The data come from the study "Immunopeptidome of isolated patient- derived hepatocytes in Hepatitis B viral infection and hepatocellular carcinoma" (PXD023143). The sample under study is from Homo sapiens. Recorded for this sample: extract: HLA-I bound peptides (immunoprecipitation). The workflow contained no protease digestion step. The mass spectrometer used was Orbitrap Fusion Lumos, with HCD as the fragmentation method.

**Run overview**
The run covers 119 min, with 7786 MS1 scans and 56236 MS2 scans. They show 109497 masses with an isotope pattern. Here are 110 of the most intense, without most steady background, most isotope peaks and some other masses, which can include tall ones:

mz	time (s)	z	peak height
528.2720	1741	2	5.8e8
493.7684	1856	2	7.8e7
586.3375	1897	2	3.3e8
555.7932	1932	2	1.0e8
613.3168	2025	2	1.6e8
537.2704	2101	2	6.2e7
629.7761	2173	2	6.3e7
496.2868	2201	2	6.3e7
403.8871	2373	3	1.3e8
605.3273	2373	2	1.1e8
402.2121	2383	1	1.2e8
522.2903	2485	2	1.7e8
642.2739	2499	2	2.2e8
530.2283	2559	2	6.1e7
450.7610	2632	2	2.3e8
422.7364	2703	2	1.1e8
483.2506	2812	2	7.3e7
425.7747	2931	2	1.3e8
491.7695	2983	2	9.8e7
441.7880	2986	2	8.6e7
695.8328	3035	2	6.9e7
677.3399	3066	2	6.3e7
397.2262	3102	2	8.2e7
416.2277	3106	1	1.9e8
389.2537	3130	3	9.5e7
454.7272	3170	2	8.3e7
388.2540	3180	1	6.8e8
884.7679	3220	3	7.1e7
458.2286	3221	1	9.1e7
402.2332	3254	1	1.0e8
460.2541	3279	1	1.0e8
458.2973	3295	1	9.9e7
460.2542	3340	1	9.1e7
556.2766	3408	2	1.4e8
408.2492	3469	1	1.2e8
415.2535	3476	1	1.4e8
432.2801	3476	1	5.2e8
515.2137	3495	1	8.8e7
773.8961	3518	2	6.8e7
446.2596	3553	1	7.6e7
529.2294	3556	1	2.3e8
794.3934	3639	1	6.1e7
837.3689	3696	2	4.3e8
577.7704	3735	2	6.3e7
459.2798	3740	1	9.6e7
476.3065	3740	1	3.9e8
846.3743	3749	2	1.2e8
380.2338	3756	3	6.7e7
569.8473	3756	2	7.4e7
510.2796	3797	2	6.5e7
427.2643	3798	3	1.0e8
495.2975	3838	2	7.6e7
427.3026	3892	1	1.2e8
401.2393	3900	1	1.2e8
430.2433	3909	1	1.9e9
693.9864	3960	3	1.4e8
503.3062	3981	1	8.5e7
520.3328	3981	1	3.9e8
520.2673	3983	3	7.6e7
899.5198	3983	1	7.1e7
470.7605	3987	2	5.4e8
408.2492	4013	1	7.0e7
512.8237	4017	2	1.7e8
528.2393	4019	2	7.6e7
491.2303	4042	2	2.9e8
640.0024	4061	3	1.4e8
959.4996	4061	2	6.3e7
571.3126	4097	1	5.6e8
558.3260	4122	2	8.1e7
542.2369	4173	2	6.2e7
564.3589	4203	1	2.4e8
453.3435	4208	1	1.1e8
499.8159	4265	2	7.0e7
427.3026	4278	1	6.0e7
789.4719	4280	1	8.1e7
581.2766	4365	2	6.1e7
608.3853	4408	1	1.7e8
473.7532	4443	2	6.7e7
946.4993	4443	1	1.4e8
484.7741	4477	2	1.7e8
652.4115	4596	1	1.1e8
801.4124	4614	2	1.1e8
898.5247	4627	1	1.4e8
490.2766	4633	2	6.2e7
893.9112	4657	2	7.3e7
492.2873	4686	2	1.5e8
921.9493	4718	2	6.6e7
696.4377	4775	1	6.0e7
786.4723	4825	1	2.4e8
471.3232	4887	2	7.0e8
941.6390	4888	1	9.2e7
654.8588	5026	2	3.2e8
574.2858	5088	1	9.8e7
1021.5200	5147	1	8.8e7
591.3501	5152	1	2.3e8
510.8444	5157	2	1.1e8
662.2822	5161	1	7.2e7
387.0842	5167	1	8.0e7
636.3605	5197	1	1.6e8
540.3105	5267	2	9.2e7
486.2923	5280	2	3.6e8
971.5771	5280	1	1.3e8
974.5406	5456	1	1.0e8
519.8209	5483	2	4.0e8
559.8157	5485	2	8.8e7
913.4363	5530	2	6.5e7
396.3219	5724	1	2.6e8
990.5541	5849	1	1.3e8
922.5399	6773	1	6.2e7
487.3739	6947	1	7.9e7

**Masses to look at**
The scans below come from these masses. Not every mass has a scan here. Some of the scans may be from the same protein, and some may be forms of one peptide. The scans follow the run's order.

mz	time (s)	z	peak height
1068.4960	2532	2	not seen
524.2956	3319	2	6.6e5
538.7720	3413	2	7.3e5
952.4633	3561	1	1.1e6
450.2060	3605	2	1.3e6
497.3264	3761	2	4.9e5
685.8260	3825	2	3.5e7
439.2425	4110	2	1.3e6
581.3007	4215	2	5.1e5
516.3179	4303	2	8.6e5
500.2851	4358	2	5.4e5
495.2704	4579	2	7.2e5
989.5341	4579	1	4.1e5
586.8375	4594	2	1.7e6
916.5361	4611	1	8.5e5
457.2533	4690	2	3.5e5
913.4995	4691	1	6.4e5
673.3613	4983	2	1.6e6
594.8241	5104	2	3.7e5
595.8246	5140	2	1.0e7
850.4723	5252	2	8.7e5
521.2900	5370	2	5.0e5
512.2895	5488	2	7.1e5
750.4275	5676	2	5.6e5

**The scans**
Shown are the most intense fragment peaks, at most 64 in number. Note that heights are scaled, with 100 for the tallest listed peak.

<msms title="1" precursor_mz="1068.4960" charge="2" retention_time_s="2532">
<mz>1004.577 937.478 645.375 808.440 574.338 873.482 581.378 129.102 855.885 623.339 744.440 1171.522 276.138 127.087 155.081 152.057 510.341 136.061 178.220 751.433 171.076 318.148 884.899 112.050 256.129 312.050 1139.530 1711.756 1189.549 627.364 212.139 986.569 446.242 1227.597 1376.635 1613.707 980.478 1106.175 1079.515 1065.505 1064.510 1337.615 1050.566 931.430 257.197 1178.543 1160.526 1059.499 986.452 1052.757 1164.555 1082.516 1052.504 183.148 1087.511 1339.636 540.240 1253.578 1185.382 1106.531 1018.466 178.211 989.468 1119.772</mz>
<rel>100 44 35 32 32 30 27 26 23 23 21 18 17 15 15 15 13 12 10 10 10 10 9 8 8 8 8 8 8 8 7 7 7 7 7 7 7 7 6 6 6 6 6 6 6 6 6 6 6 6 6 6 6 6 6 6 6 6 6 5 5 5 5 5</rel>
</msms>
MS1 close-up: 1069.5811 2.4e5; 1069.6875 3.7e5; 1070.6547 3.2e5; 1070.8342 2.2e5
Best hit: none found

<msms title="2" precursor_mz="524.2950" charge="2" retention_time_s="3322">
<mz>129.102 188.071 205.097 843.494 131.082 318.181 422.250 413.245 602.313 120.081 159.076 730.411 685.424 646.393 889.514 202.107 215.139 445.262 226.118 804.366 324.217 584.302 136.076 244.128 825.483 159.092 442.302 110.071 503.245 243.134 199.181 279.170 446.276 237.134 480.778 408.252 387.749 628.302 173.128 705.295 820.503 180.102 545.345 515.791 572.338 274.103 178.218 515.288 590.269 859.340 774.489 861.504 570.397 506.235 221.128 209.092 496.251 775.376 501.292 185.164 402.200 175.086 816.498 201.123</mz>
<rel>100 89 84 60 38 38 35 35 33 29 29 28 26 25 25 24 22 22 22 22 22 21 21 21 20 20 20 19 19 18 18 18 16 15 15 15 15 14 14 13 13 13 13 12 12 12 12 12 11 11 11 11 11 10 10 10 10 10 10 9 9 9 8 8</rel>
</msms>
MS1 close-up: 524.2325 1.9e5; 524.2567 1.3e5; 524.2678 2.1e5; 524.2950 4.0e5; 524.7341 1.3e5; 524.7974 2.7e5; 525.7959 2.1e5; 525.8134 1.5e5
Best hit: SADKTVKLW (confidence 99%)
Source protein: Phospholipase A-2-activating protein (PLAA, Q9Y263)
Fragment matches: 131.08: a2, 159.08: b2, 159.09: Imm-W, 173.13: int. TV-CO, 201.12: int. TV, 205.10: y1, 244.13: int. DK, 274.10: b3, 318.18: y2, 387.75: y6^2+, 402.20: b4, 413.25: b8-H2O^2+, 422.25: b8^2+, 442.30: int. TVKL, 445.26: y7^2+, 446.28: y3, 480.78: y8^2+, 503.25: b5, 515.29: parent-H2O^2+, 515.79: parent-H2O^2+ M+1, 545.35: y4, 584.30: b6-H2O, 602.31: b6, 646.39: y5, 730.41: b7, 774.49: y6, 825.48: b8-H2O, 843.49: b8, 889.51: y7

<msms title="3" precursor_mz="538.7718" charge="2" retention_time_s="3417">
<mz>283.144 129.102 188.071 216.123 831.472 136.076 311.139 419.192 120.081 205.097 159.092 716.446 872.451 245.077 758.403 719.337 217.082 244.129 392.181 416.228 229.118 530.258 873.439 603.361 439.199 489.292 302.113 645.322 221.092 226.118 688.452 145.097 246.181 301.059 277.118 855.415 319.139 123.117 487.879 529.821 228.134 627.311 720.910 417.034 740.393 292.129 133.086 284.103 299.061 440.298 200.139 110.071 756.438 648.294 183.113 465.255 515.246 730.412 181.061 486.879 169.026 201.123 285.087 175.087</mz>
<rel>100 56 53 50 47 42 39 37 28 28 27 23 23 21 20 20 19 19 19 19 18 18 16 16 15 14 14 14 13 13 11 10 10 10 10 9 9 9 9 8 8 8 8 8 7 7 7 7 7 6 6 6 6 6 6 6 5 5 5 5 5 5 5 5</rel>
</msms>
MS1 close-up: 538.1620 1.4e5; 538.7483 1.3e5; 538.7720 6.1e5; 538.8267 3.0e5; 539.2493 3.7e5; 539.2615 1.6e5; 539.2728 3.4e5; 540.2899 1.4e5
Best hit: KVNESSLNW (confidence 90%)
Source protein: Calponin-3 (CNN3, Q15417)
Fragment matches: 159.09: Imm-W, 205.10: y1, 302.11: y2-NH3, 319.14: y2, 530.26: parent-NH3^2+, 627.31: b6-H2O, 645.32: b6, 730.41: a7, 740.39: b7-H2O, 758.40: b7, 855.42: b8-NH3, 872.45: b8

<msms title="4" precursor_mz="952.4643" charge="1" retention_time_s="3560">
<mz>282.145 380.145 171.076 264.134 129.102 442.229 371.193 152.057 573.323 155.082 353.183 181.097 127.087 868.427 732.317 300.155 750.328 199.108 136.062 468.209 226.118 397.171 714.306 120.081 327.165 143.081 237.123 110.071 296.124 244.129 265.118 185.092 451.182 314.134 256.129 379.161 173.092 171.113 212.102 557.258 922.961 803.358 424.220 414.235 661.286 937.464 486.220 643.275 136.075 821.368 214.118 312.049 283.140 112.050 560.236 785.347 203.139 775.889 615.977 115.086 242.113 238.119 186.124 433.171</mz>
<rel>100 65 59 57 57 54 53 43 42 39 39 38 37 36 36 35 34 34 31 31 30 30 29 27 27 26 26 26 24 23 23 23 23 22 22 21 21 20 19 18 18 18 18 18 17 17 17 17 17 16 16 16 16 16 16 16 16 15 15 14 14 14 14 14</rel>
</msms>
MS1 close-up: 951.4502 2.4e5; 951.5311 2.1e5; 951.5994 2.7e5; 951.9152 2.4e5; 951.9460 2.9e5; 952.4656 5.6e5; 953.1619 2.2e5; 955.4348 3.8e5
Best hit: TYDPTTAAI (confidence 99%)
Source protein: RNA-binding motif, single-stranded-interacting protein 1 (RBMS1, P29558)
Fragment matches: 136.08: Imm-Y, 203.14: y2, 237.12: a2, 265.12: b2, 380.15: b3, 560.24: b5-H2O, 573.32: y6, 661.29: b6-H2O, 732.32: b7-H2O, 750.33: b7, 803.36: b8-H2O, 821.37: b8

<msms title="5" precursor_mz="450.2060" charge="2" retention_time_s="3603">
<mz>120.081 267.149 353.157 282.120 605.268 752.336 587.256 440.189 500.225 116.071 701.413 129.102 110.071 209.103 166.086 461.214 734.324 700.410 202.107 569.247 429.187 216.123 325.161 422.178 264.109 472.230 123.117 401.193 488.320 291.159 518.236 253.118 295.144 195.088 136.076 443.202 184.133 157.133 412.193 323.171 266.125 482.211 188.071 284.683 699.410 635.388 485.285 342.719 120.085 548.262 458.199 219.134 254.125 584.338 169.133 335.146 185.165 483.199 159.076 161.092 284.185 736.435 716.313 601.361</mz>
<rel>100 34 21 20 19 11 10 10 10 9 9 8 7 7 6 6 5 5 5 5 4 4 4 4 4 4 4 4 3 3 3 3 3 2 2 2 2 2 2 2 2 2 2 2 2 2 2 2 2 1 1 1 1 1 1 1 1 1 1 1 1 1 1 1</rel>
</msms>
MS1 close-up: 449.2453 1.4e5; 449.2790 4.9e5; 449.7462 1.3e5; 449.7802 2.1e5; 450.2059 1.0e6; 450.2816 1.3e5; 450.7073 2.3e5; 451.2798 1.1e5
Best hit: FFSGHASF (confidence 99%)
Source protein: Phospholipid phosphatase 3 (PLPP3, O14495)
Fragment matches: 110.07: Imm-H, 120.08: Imm-F, 159.08: int. AS, 166.09: y1, 195.09: int. GH, 209.10: int. HA, 253.12: y2, 264.11: int. SGH-H2O, 266.13: int. GHA, 267.15: a2, 282.12: int. SGH, 295.14: b2, 353.16: int. SGHA, 429.19: int. FSGH, 443.20: y4-H2O, 461.21: y4, 500.23: y5-H2O, 518.24: y5, 587.26: y6-H2O, 605.27: y6, 716.31: b7-H2O, 734.32: b7, 752.34: y7

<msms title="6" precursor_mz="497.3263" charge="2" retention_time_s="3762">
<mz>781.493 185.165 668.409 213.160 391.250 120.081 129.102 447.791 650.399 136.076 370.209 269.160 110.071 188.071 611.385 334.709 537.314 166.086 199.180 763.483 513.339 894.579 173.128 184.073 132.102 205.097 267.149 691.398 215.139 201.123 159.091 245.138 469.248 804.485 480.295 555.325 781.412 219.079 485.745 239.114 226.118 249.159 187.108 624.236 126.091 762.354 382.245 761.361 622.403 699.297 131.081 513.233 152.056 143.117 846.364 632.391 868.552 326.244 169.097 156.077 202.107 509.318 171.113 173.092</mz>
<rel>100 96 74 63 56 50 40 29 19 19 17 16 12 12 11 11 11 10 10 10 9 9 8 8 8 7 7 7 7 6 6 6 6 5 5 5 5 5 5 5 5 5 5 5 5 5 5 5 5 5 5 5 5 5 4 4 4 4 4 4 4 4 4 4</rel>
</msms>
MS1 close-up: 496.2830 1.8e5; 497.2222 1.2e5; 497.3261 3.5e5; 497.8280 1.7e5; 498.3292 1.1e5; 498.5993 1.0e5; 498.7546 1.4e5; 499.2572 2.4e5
Best hit: VLLGIKTHL (confidence 90%); or LVLIGKTHL (confidence 5%)
Source protein: Keratin, type I cytoskeletal 23 (KRT23, Q9C075) (or a close relative), a common contaminant
Fragment matches for the leading candidate: 110.07: Imm-H, 132.10: y1, 143.12: int. LG-CO, 171.11: int. LG, 185.17: a2, 213.16: b2, 239.11: int. TH, 269.16: y2, 326.24: b3, 334.71: y6^2+, 370.21: y3, 382.25: y7-H2O^2+, 391.25: y7^2+, 447.79: y8^2+, 480.30: y4-H2O, 611.39: y5, 650.40: y6-H2O, 668.41: y6, 763.48: y7-H2O, 781.49: y7, 894.58: y8

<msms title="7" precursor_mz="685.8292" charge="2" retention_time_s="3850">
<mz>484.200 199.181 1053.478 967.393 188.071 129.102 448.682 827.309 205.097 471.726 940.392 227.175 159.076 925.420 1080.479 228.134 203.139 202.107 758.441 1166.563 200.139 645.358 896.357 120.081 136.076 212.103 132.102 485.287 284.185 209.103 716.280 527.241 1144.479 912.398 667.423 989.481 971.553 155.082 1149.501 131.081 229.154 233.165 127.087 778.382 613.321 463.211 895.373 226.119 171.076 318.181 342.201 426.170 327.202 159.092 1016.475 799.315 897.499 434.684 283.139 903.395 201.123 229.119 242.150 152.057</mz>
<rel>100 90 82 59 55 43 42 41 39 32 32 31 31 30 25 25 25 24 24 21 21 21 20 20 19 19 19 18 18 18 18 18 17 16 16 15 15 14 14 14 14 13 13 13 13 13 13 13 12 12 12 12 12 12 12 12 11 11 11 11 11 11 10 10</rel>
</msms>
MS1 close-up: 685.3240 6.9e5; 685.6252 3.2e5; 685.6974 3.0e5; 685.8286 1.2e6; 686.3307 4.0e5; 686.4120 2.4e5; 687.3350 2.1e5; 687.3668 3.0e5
Best hit: LIDANHNM[Oxidation]QIW (confidence 99%)
Source protein: Endoglin (ENG, P17813)
Fragment matches: 159.09: Imm-W, 199.18: a2, 205.10: y1, 227.18: b2, 318.18: y2, 342.20: b3, 463.21: b8^2+, 527.24: b9^2+, 778.38: b7, 925.42: b8, 989.48: b9-CH4SO, 1053.48: b9, 1080.48: y9-CH4SO, 1144.48: y9, 1166.56: b10

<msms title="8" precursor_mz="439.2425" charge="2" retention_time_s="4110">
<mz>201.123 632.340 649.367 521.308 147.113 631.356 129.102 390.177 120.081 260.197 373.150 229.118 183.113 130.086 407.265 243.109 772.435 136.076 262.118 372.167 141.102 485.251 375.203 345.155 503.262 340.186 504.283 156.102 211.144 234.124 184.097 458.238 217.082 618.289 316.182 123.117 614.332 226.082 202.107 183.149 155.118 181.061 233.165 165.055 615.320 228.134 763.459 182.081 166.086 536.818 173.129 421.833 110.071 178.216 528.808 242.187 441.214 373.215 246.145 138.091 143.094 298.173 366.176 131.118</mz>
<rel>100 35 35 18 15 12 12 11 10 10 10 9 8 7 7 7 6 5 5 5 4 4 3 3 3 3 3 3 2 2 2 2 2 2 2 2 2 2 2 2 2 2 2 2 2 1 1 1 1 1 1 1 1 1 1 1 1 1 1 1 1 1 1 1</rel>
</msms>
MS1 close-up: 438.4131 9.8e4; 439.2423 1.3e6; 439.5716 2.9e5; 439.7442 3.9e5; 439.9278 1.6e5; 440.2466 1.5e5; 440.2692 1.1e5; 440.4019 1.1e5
Best hit: DLQNFLK (confidence 90%)
Fragment matches: 120.08: Imm-F, 129.10: y1-H2O, 130.09: y1-NH3, 147.11: y1, 201.12: a2, 229.12: b2, 234.12: int. NF-CO, 242.19: y2-H2O, 243.11: int. QN, 260.20: y2, 262.12: int. NF, 373.22: y6-NH3^2+, 375.20: int. NFL, 390.18: int. QNF, 407.27: y3, 503.26: int. LQNF, 504.28: y4-NH3, 521.31: y4, 618.29: b5, 632.34: y5-NH3, 649.37: y5

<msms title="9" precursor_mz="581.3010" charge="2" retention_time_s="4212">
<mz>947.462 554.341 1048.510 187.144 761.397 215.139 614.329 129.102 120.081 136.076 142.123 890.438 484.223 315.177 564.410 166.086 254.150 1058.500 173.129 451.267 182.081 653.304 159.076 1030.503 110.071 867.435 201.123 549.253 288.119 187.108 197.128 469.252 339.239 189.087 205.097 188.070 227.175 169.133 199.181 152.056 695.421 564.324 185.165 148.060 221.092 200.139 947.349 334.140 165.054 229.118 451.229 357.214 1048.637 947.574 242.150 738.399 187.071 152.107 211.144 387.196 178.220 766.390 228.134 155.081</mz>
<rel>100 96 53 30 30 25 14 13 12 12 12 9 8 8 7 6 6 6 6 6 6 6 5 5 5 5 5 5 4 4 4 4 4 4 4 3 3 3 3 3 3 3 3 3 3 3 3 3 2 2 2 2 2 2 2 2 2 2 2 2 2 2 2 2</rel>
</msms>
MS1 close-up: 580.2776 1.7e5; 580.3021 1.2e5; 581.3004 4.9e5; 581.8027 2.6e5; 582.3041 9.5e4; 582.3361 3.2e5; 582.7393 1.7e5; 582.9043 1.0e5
Best hit: ITGEFYRIY (confidence 99%)
Source protein: Phospholipid phosphatase 3 (PLPP3, O14495)
Fragment matches: 120.08: Imm-F, 136.08: Imm-Y, 159.08: int. TG, 182.08: y1, 187.07: int. GE, 187.14: a2, 197.13: b2-H2O, 215.14: b2, 254.15: b3-H2O, 288.12: int. TGE, 334.14: int. GEF, 451.27: y3, 614.33: y4, 761.40: y5, 867.44: b7, 890.44: y6, 947.46: y7, 1030.50: y8-H2O, 1048.51: y8

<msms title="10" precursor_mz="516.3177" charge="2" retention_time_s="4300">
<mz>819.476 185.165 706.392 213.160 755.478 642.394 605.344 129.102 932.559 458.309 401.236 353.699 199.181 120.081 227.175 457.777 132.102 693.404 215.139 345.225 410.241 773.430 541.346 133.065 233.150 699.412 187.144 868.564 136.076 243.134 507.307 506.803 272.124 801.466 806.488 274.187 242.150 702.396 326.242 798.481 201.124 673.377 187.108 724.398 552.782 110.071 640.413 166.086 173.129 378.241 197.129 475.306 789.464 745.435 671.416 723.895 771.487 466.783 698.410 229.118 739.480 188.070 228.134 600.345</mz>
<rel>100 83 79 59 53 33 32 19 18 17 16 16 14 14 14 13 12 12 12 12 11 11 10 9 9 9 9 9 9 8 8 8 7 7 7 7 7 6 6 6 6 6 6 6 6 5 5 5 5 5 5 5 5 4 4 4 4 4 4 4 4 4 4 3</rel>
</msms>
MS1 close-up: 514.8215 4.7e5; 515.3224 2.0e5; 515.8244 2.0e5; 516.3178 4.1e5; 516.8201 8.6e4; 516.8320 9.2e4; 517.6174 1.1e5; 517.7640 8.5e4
Best hit: VLLTM[Oxidation]IARV (confidence 99%)
Source protein: Vesicle-trafficking protein SEC22b (SEC22B, O75396)
Fragment matches: 185.17: a2, 187.14: int. LT-CO, 197.13: int. LT-H2O, 199.18: int. LL-CO, 213.16: b2, 215.14: int. LT, 227.18: int. LL, 274.19: y2, 326.24: b3, 345.23: y3, 353.70: y6^2+, 378.24: y7-CH4SO^2+, 401.24: y7-H2O^2+, 410.24: y7^2+, 457.78: b8^2+, 458.31: y4, 466.78: y8^2+, 507.31: parent-H2O^2+, 541.35: y5-CH4SO, 605.34: y5, 642.39: y6-CH4SO, 706.39: y6, 755.48: y7-CH4SO, 801.47: y7-H2O, 819.48: y7, 868.56: y8-CH4SO, 932.56: y8

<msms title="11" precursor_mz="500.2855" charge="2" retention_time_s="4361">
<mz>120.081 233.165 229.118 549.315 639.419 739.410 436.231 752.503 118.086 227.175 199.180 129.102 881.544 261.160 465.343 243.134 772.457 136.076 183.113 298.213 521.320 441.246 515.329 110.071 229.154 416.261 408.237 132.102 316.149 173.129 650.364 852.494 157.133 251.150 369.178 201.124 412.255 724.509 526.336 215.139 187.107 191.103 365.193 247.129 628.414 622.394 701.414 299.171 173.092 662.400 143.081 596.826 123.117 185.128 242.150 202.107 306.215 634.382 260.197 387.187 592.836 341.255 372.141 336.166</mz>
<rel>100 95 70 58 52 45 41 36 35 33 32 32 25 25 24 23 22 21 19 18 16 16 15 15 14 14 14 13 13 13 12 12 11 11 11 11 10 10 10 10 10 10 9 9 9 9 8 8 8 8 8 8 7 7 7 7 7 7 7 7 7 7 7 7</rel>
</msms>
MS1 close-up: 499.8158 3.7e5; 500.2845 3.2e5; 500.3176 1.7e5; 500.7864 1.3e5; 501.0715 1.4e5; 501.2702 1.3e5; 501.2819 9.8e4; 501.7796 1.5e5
Best hit: FLANLHITA (confidence 99%)
Source protein: Dual specificity protein phosphatase 5 (DUSP5, Q16690)
Fragment matches: 110.07: Imm-H, 120.08: Imm-F, 173.09: y2-H2O, 191.10: y2, 233.17: a2, 261.16: b2, 299.17: int. LAN, 365.19: int. NLH, 412.26: int. LANL, 436.23: int. ANLH, 441.25: y4, 650.36: y6-H2O, 739.41: y7, 852.49: y8

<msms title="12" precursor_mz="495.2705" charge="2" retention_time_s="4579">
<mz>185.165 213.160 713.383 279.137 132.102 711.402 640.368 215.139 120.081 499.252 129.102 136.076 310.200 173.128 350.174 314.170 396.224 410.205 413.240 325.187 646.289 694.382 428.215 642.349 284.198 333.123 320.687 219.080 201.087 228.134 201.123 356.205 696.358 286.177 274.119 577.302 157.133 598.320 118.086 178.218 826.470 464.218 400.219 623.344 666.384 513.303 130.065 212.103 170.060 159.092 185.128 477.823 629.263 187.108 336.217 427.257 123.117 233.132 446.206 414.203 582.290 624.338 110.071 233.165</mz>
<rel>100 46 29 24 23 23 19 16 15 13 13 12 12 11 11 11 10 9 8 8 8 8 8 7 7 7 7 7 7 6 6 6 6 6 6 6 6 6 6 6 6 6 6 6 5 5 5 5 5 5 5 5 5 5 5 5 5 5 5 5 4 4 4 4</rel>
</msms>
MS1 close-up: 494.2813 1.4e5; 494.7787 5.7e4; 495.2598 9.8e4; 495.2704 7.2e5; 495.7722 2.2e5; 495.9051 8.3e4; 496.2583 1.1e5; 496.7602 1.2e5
Best hit: VLAELNAM[Oxidation]L (confidence 99%)
Source protein: Beta-2-syntrophin (SNTB2, Q13425)
Fragment matches: 132.10: y1, 157.13: int. LA-CO, 185.13: int. LA, 185.17: a2, 201.09: int. AE, 213.16: b2, 215.14: y2-CH4SO, 219.08: int. AM[Oxidation], 228.13: int. LN, 279.14: y2, 284.20: b3, 286.18: y3-CH4SO, 314.17: int. LAE, 333.12: int. NAM[Oxidation], 350.17: y3, 400.22: y4-CH4SO, 413.24: b4, 427.26: int. LAEL, 428.22: int. AELN, 446.21: y4-H2O, 464.22: y4, 513.30: y5-CH4SO, 577.30: y5, 623.34: b6-NH3, 640.37: b6, 642.35: y6-CH4SO, 694.38: b7-NH3, 711.40: b7, 713.38: y7-CH4SO, 826.47: y8-CH4SO

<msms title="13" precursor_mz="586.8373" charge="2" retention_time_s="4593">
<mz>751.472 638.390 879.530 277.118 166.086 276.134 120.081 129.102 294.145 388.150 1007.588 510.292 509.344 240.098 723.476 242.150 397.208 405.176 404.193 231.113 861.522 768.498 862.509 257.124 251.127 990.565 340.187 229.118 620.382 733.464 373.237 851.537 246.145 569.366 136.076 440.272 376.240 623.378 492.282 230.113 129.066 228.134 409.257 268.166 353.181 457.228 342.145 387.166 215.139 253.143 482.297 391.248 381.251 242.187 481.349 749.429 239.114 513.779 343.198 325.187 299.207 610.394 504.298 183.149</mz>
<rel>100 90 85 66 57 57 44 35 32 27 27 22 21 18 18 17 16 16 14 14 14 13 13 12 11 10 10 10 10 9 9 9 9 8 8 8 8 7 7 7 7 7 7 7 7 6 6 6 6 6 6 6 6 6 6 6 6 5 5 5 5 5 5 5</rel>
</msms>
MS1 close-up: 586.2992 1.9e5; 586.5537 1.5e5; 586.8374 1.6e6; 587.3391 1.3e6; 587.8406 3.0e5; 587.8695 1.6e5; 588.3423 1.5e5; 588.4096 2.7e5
Best hit: KLGPLEIQQF (confidence 99%)
Source protein: Cerebral cavernous malformations 2 protein-like (CCM2L, Q9NUG4)
Fragment matches: 120.08: Imm-F, 166.09: y1, 242.15: int. IQ, 242.19: b2, 257.12: int. QQ, 268.17: int. LGP, 276.13: y2-H2O, 277.12: y2-NH3, 294.15: y2, 299.21: b3, 340.19: int. PLE, 376.24: b7^2+, 381.25: int. LGPL, 397.21: int. GPLE, 404.19: y3-H2O, 405.18: y3-NH3, 440.27: b8^2+, 481.35: a5, 504.30: b9^2+, 509.34: b5, 610.39: a6, 620.38: b6-H2O, 638.39: b6, 723.48: a7, 733.46: b7-H2O, 751.47: b7, 851.54: a8, 861.52: b8-H2O, 862.51: b8-NH3, 879.53: b8, 990.57: b9-NH3, 1007.59: b9

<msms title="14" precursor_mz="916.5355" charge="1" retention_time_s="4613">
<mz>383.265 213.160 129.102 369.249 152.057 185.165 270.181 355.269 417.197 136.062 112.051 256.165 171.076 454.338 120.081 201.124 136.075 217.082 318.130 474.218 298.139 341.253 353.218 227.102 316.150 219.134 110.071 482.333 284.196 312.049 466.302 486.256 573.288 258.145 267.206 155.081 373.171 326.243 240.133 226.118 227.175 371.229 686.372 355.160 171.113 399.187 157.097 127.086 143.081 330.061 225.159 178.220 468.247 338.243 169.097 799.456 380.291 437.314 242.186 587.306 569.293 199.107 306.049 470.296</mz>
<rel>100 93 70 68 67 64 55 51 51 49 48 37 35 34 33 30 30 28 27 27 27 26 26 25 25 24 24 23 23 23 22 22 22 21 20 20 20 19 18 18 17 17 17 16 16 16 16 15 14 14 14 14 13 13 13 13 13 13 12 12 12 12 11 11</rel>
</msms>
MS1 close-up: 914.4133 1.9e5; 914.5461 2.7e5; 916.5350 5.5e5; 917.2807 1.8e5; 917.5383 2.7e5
Best hit: VLLGVTDTV (confidence 95%)
Source protein: Transmembrane protein 268 (TMEM268, Q5VZI3)
Fragment matches: 185.17: a2, 201.12: y2-H2O, 213.16: b2, 219.13: y2, 240.13: int. GVT-H2O, 258.15: int. GVT, 270.18: int. LGV, 284.20: int. LLG, 316.15: y3-H2O, 318.13: int. TDT, 326.24: b3, 355.27: a4, 371.23: int. LGVT, 373.17: int. GVTD, 383.27: b4, 417.20: y4-H2O, 454.34: a5, 482.33: b5, 573.29: y6-H2O, 686.37: y7-H2O, 799.46: b8

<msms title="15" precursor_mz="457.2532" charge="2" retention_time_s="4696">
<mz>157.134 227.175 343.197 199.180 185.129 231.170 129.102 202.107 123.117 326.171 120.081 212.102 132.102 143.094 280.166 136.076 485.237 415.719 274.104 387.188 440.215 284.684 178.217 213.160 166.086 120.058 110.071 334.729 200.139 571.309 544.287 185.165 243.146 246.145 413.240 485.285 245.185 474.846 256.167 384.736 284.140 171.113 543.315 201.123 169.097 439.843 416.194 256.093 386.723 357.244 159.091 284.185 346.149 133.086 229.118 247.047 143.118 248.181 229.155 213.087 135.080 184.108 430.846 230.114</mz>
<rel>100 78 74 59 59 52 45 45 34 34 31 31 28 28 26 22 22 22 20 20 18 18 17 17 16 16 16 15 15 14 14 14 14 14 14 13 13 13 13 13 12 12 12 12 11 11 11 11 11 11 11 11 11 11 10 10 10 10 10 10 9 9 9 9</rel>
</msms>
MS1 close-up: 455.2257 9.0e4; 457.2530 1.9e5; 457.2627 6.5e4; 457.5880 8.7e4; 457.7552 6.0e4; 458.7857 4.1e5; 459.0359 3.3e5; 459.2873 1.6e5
Best hit: ALASDLPNL (confidence 99%)
Source protein: Stabilin-1 (STAB1, Q9NY15)
Fragment matches: 132.10: y1, 157.13: a2, 185.13: b2, 229.12: y2-NH3, 246.15: y2, 256.09: int. ASD-H2O, 256.17: b3, 274.10: int. ASD, 326.17: y3-NH3, 343.20: b4, 387.19: int. LASD, 440.22: b5-H2O, 543.32: a6, 571.31: b6

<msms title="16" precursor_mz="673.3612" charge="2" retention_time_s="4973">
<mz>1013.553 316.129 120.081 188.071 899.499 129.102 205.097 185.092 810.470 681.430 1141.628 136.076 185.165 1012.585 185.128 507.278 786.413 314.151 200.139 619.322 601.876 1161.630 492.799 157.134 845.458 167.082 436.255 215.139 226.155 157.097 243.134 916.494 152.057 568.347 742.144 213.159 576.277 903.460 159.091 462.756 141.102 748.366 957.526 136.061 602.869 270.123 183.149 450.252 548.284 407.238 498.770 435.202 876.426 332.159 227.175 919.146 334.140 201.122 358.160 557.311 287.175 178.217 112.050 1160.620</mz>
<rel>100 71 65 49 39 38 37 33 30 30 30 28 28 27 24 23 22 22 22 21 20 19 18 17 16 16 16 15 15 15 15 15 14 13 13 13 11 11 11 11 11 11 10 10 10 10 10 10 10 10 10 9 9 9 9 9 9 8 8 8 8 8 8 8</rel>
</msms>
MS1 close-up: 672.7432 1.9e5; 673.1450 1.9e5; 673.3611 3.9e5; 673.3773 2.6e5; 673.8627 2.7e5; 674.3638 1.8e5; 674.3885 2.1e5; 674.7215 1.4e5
Best hit: PSFPKTQILEW (confidence 99%)
Source protein: Endoglin (ENG, P17813)
Fragment matches: 120.08: Imm-F, 157.10: a2, 159.09: Imm-W, 167.08: b2-H2O, 185.09: b2, 205.10: y1, 314.15: b3-H2O, 316.13: y2-H2O, 332.16: b3, 334.14: y2, 450.25: b8^2+, 557.31: b5, 568.35: int. PKTQI, 681.43: int. PKTQIL, 786.41: b7, 899.50: b8, 1012.59: b9, 1141.63: b10, 1161.63: y9

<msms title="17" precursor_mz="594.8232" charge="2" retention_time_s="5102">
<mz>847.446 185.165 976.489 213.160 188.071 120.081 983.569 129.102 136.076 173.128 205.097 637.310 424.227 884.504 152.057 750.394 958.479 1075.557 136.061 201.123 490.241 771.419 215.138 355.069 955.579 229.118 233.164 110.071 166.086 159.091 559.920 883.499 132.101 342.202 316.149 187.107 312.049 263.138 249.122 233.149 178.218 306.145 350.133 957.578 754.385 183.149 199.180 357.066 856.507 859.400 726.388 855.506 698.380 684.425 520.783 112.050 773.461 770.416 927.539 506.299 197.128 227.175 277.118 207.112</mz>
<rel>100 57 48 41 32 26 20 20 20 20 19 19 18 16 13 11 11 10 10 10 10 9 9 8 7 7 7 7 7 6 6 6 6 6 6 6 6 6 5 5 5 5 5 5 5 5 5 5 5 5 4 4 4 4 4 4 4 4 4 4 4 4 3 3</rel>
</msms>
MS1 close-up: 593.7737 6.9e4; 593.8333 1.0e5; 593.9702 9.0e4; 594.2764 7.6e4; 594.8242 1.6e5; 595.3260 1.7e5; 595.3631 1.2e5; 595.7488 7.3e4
Best hit: IVEPLFREW (confidence 99%)
Source protein: 3',5'-cyclic-AMP phosphodiesterase 7B (PDE7B, Q9NP56)
Fragment matches: 120.08: Imm-F, 159.09: Imm-W, 185.17: a2, 201.12: int. VE-CO, 205.10: y1, 213.16: b2, 229.12: int. VE, 342.20: b3, 424.23: y6^2+, 490.24: y3, 637.31: y4, 750.39: y5, 847.45: y6, 855.51: b7, 958.48: y7-H2O, 976.49: y7, 1075.56: y8

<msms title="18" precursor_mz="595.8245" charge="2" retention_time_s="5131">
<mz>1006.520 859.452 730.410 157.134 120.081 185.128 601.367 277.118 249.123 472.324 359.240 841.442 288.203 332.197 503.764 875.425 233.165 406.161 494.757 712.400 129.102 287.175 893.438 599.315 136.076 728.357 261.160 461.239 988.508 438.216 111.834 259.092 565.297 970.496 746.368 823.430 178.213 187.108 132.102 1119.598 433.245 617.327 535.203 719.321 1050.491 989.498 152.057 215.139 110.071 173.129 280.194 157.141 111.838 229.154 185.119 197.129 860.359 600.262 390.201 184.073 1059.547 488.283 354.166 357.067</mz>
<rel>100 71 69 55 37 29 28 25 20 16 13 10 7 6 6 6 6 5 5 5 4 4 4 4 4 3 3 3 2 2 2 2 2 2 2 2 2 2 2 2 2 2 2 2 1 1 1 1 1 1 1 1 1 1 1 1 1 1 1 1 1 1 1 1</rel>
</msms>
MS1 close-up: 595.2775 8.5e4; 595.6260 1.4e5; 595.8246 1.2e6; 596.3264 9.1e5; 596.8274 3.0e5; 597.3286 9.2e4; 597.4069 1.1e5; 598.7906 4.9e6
Best hit: ALFEEELARL (confidence 99%)
Source protein: Stabilin-1 (STAB1, Q9NY15)
Fragment matches: 120.08: Imm-F, 132.10: y1, 157.13: a2, 185.13: b2, 233.17: int. LF-CO, 249.12: int. FE-CO, 259.09: int. EE, 261.16: int. LF, 277.12: int. FE, 288.20: y2, 332.20: b3, 359.24: y3, 390.20: int. LFE, 406.16: int. FEE, 433.25: a4, 461.24: b4, 472.32: y4, 494.76: y8-H2O^2+, 503.76: y8^2+, 535.20: int. FEEE, 601.37: y5, 712.40: y6-H2O, 719.32: b6, 730.41: y6, 841.44: y7-H2O, 859.45: y7, 988.51: y8-H2O, 989.50: y8-NH3, 1006.52: y8, 1059.55: b9, 1119.60: y9

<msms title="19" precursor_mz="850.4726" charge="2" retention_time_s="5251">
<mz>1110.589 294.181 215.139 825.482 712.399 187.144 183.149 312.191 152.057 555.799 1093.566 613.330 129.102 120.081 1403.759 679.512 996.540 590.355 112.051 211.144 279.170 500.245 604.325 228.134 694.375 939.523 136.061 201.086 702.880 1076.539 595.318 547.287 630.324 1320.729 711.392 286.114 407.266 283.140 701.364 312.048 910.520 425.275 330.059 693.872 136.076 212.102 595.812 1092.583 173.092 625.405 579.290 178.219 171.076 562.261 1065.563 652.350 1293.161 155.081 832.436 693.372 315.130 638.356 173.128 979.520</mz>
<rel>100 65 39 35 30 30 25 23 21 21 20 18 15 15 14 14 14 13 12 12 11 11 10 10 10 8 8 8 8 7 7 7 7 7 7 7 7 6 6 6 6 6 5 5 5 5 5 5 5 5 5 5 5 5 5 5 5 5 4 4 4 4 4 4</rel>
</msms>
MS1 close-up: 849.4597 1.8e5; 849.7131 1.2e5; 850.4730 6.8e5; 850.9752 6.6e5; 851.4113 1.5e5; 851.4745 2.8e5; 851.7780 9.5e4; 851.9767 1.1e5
Best hit: AENGKLVINGNPITIF (confidence 99%)
Source protein: Glyceraldehyde-3-phosphate dehydrogenase (GAPDH, P04406)
Fragment matches: 120.08: Imm-F, 173.09: a2, 183.15: int. PI-CO, 187.14: int. IT-CO, 201.09: b2, 211.14: int. PI, 212.10: int. NP, 215.14: int. IT, 228.13: int. IN, 279.17: y2, 286.11: int. NGN, 294.18: int. PIT-H2O, 312.19: int. PIT, 315.13: b3, 425.28: int. PITI, 500.25: b5, 547.29: b11-NH3^2+, 555.80: b11^2+, 590.36: y5, 595.32: b6-H2O, 595.81: b12-NH3^2+, 604.33: b12^2+, 613.33: b6, 652.35: b13-NH3^2+, 702.88: b14-NH3^2+, 711.39: b14^2+, 712.40: b7, 825.48: b8, 939.52: b9, 979.52: b10-NH3, 996.54: b10, 1092.58: b11-H2O, 1093.57: b11-NH3, 1110.59: b11, 1320.73: b13, 1403.76: b14-H2O

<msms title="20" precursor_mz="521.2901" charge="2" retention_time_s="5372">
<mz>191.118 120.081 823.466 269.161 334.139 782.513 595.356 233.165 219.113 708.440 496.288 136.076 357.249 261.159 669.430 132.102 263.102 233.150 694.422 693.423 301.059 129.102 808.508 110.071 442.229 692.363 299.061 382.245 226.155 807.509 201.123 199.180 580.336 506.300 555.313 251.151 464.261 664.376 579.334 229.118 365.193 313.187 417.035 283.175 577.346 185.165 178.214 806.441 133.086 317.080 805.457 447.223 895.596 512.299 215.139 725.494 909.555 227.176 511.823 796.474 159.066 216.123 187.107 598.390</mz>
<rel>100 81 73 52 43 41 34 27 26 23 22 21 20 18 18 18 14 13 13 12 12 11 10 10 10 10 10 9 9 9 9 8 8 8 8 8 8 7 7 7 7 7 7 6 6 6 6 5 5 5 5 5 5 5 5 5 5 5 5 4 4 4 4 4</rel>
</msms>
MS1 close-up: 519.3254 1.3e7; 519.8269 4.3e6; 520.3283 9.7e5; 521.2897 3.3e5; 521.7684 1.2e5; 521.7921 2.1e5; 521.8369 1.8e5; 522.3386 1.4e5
Best hit: AFDLVNIHL (confidence 99%)
Source protein: Inositol polyphosphate-5-phosphatase A (INPP5A, Q14642)
Fragment matches: 110.07: Imm-H, 120.08: Imm-F, 132.10: y1, 191.12: a2, 201.12: int. DL-CO, 219.11: b2, 229.12: int. DL, 251.15: y2-H2O, 263.10: int. FD, 269.16: y2, 334.14: b3, 365.19: int. NIH, 382.25: y3, 442.23: int. DLVN, 447.22: b4, 464.26: int. VNIH, 496.29: y4, 595.36: y5, 708.44: y6, 805.46: y7-H2O, 806.44: y7-NH3, 823.47: y7
Further peaks fit a co-eluting peptide: FLIAQLPKL, charge 2, m/z 521.84; its peaks: 261.16: b2, 357.25: y3, 598.39: y5, 669.43: y6, 782.51: y7, 895.60: y8

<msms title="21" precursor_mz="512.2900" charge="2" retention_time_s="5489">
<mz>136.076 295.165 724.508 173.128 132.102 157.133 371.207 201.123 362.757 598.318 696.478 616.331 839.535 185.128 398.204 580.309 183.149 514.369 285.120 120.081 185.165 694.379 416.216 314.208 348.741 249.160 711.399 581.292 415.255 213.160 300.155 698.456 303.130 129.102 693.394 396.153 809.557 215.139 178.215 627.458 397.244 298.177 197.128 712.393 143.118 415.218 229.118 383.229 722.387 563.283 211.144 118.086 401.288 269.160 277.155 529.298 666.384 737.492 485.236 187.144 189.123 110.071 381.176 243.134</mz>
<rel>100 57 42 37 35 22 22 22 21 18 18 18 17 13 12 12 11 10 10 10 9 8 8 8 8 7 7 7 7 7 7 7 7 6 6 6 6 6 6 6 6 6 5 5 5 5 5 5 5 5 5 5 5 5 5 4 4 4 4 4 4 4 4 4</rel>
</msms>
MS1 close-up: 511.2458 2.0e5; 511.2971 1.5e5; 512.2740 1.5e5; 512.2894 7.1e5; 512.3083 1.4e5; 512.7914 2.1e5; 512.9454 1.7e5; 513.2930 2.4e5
Best hit: SLLTNSIYL (confidence 99%)
Source protein: Metallophosphoesterase MPPED2 (MPPED2, Q15777)
Fragment matches: 132.10: y1, 136.08: Imm-Y, 173.13: a2, 187.14: int. LT-CO, 197.13: int. LT-H2O, 201.12: b2, 215.14: int. LT, 277.16: y2-H2O, 285.12: int. TNS-H2O, 295.17: y2, 303.13: int. TNS, 314.21: b3, 397.24: b4-H2O, 415.26: b4, 416.22: int. LTNS, 529.30: b5, 598.32: b6-H2O, 616.33: b6, 711.40: b7-H2O, 712.39: b7-NH3

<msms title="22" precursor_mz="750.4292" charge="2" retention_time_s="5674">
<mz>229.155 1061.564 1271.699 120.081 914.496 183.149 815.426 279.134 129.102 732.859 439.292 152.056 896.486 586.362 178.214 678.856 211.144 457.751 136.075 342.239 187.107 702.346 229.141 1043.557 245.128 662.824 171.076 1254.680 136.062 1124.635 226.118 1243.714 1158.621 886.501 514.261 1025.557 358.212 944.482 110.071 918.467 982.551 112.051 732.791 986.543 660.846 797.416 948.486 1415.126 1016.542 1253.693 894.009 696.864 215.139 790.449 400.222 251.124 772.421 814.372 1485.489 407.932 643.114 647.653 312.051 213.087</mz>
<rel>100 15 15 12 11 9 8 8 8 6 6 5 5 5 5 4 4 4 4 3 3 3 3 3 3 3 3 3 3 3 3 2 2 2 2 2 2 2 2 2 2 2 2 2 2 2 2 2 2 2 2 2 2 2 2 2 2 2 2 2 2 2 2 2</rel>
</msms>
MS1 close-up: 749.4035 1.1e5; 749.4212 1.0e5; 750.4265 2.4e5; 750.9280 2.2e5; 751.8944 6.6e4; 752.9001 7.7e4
Best hit: AAEKNSTIVFPLPI (confidence 99%)
Source protein: Stomatin (STOM, P27105)
Fragment matches: 120.08: Imm-F, 211.14: y2-H2O, 215.14: int. TI, 229.16: y2, 245.13: int. FP, 342.24: y3, 358.21: int. FPL, 400.22: b4, 439.29: y4, 457.75: b9^2+, 514.26: b5, 586.36: y5, 702.35: b7, 797.42: b8-H2O, 815.43: b8, 886.50: a9, 896.49: b9-H2O, 914.50: b9, 1043.56: b10-H2O, 1061.56: b10, 1158.62: b11, 1243.71: a12, 1253.69: b12-H2O, 1254.68: b12-NH3, 1271.70: b12

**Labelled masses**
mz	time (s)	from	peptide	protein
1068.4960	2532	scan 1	no label	-
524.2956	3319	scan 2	SADKTVKLW	PLAA
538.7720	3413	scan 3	KVNESSLNW	CNN3
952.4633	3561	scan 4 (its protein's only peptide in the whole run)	TYDPTTAAI	RBMS1 (rests on one peptide)
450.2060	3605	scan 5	FFSGHASF	PLPP3
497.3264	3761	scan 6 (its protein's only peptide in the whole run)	VLLGIKTHL	KRT23 (or a close relative), a contaminant (rests on one peptide)
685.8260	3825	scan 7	LIDANHNM[Oxidation]QIW	ENG
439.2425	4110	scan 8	DLQNFLK	-
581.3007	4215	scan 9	ITGEFYRIY	PLPP3
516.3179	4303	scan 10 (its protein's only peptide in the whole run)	VLLTM[Oxidation]IARV	SEC22B (rests on one peptide)
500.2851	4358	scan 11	FLANLHITA	DUSP5
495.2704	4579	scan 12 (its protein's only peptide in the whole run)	VLAELNAM[Oxidation]L	SNTB2 (rests on one peptide)
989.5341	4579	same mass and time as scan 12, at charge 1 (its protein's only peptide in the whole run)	VLAELNAM[Oxidation]L	SNTB2 (rests on one peptide)
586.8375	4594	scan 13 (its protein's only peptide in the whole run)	KLGPLEIQQF	CCM2L (rests on one peptide)
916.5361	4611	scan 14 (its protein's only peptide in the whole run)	VLLGVTDTV	TMEM268 (rests on one peptide)
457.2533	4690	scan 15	ALASDLPNL	STAB1
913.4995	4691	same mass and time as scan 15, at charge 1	ALASDLPNL	STAB1
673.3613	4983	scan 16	PSFPKTQILEW	ENG
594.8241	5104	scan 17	IVEPLFREW	PDE7B
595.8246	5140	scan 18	ALFEEELARL	STAB1
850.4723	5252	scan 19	AENGKLVINGNPITIF	GAPDH
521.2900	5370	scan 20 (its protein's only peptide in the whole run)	AFDLVNIHL	INPP5A (rests on one peptide)
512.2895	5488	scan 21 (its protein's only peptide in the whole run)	SLLTNSIYL	MPPED2 (rests on one peptide)
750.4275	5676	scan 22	AAEKNSTIVFPLPI	STOM

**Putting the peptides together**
- Scans 5 and 9: 2 peptides of Phospholipid phosphatase 3 (PLPP3, O14495). These scans cover residues 101-109 and 195-202 of its 311 residues.
- Scans 7 and 16: 2 peptides of Endoglin (ENG, P17813). These scans cover residues 139-149 and 262-272 of its 658 residues.
- Scans 15 and 18: 2 peptides of Stabilin-1 (STAB1, Q9NY15). These scans cover residues 1060-1069 and 1805-1813 of its 2570 residues.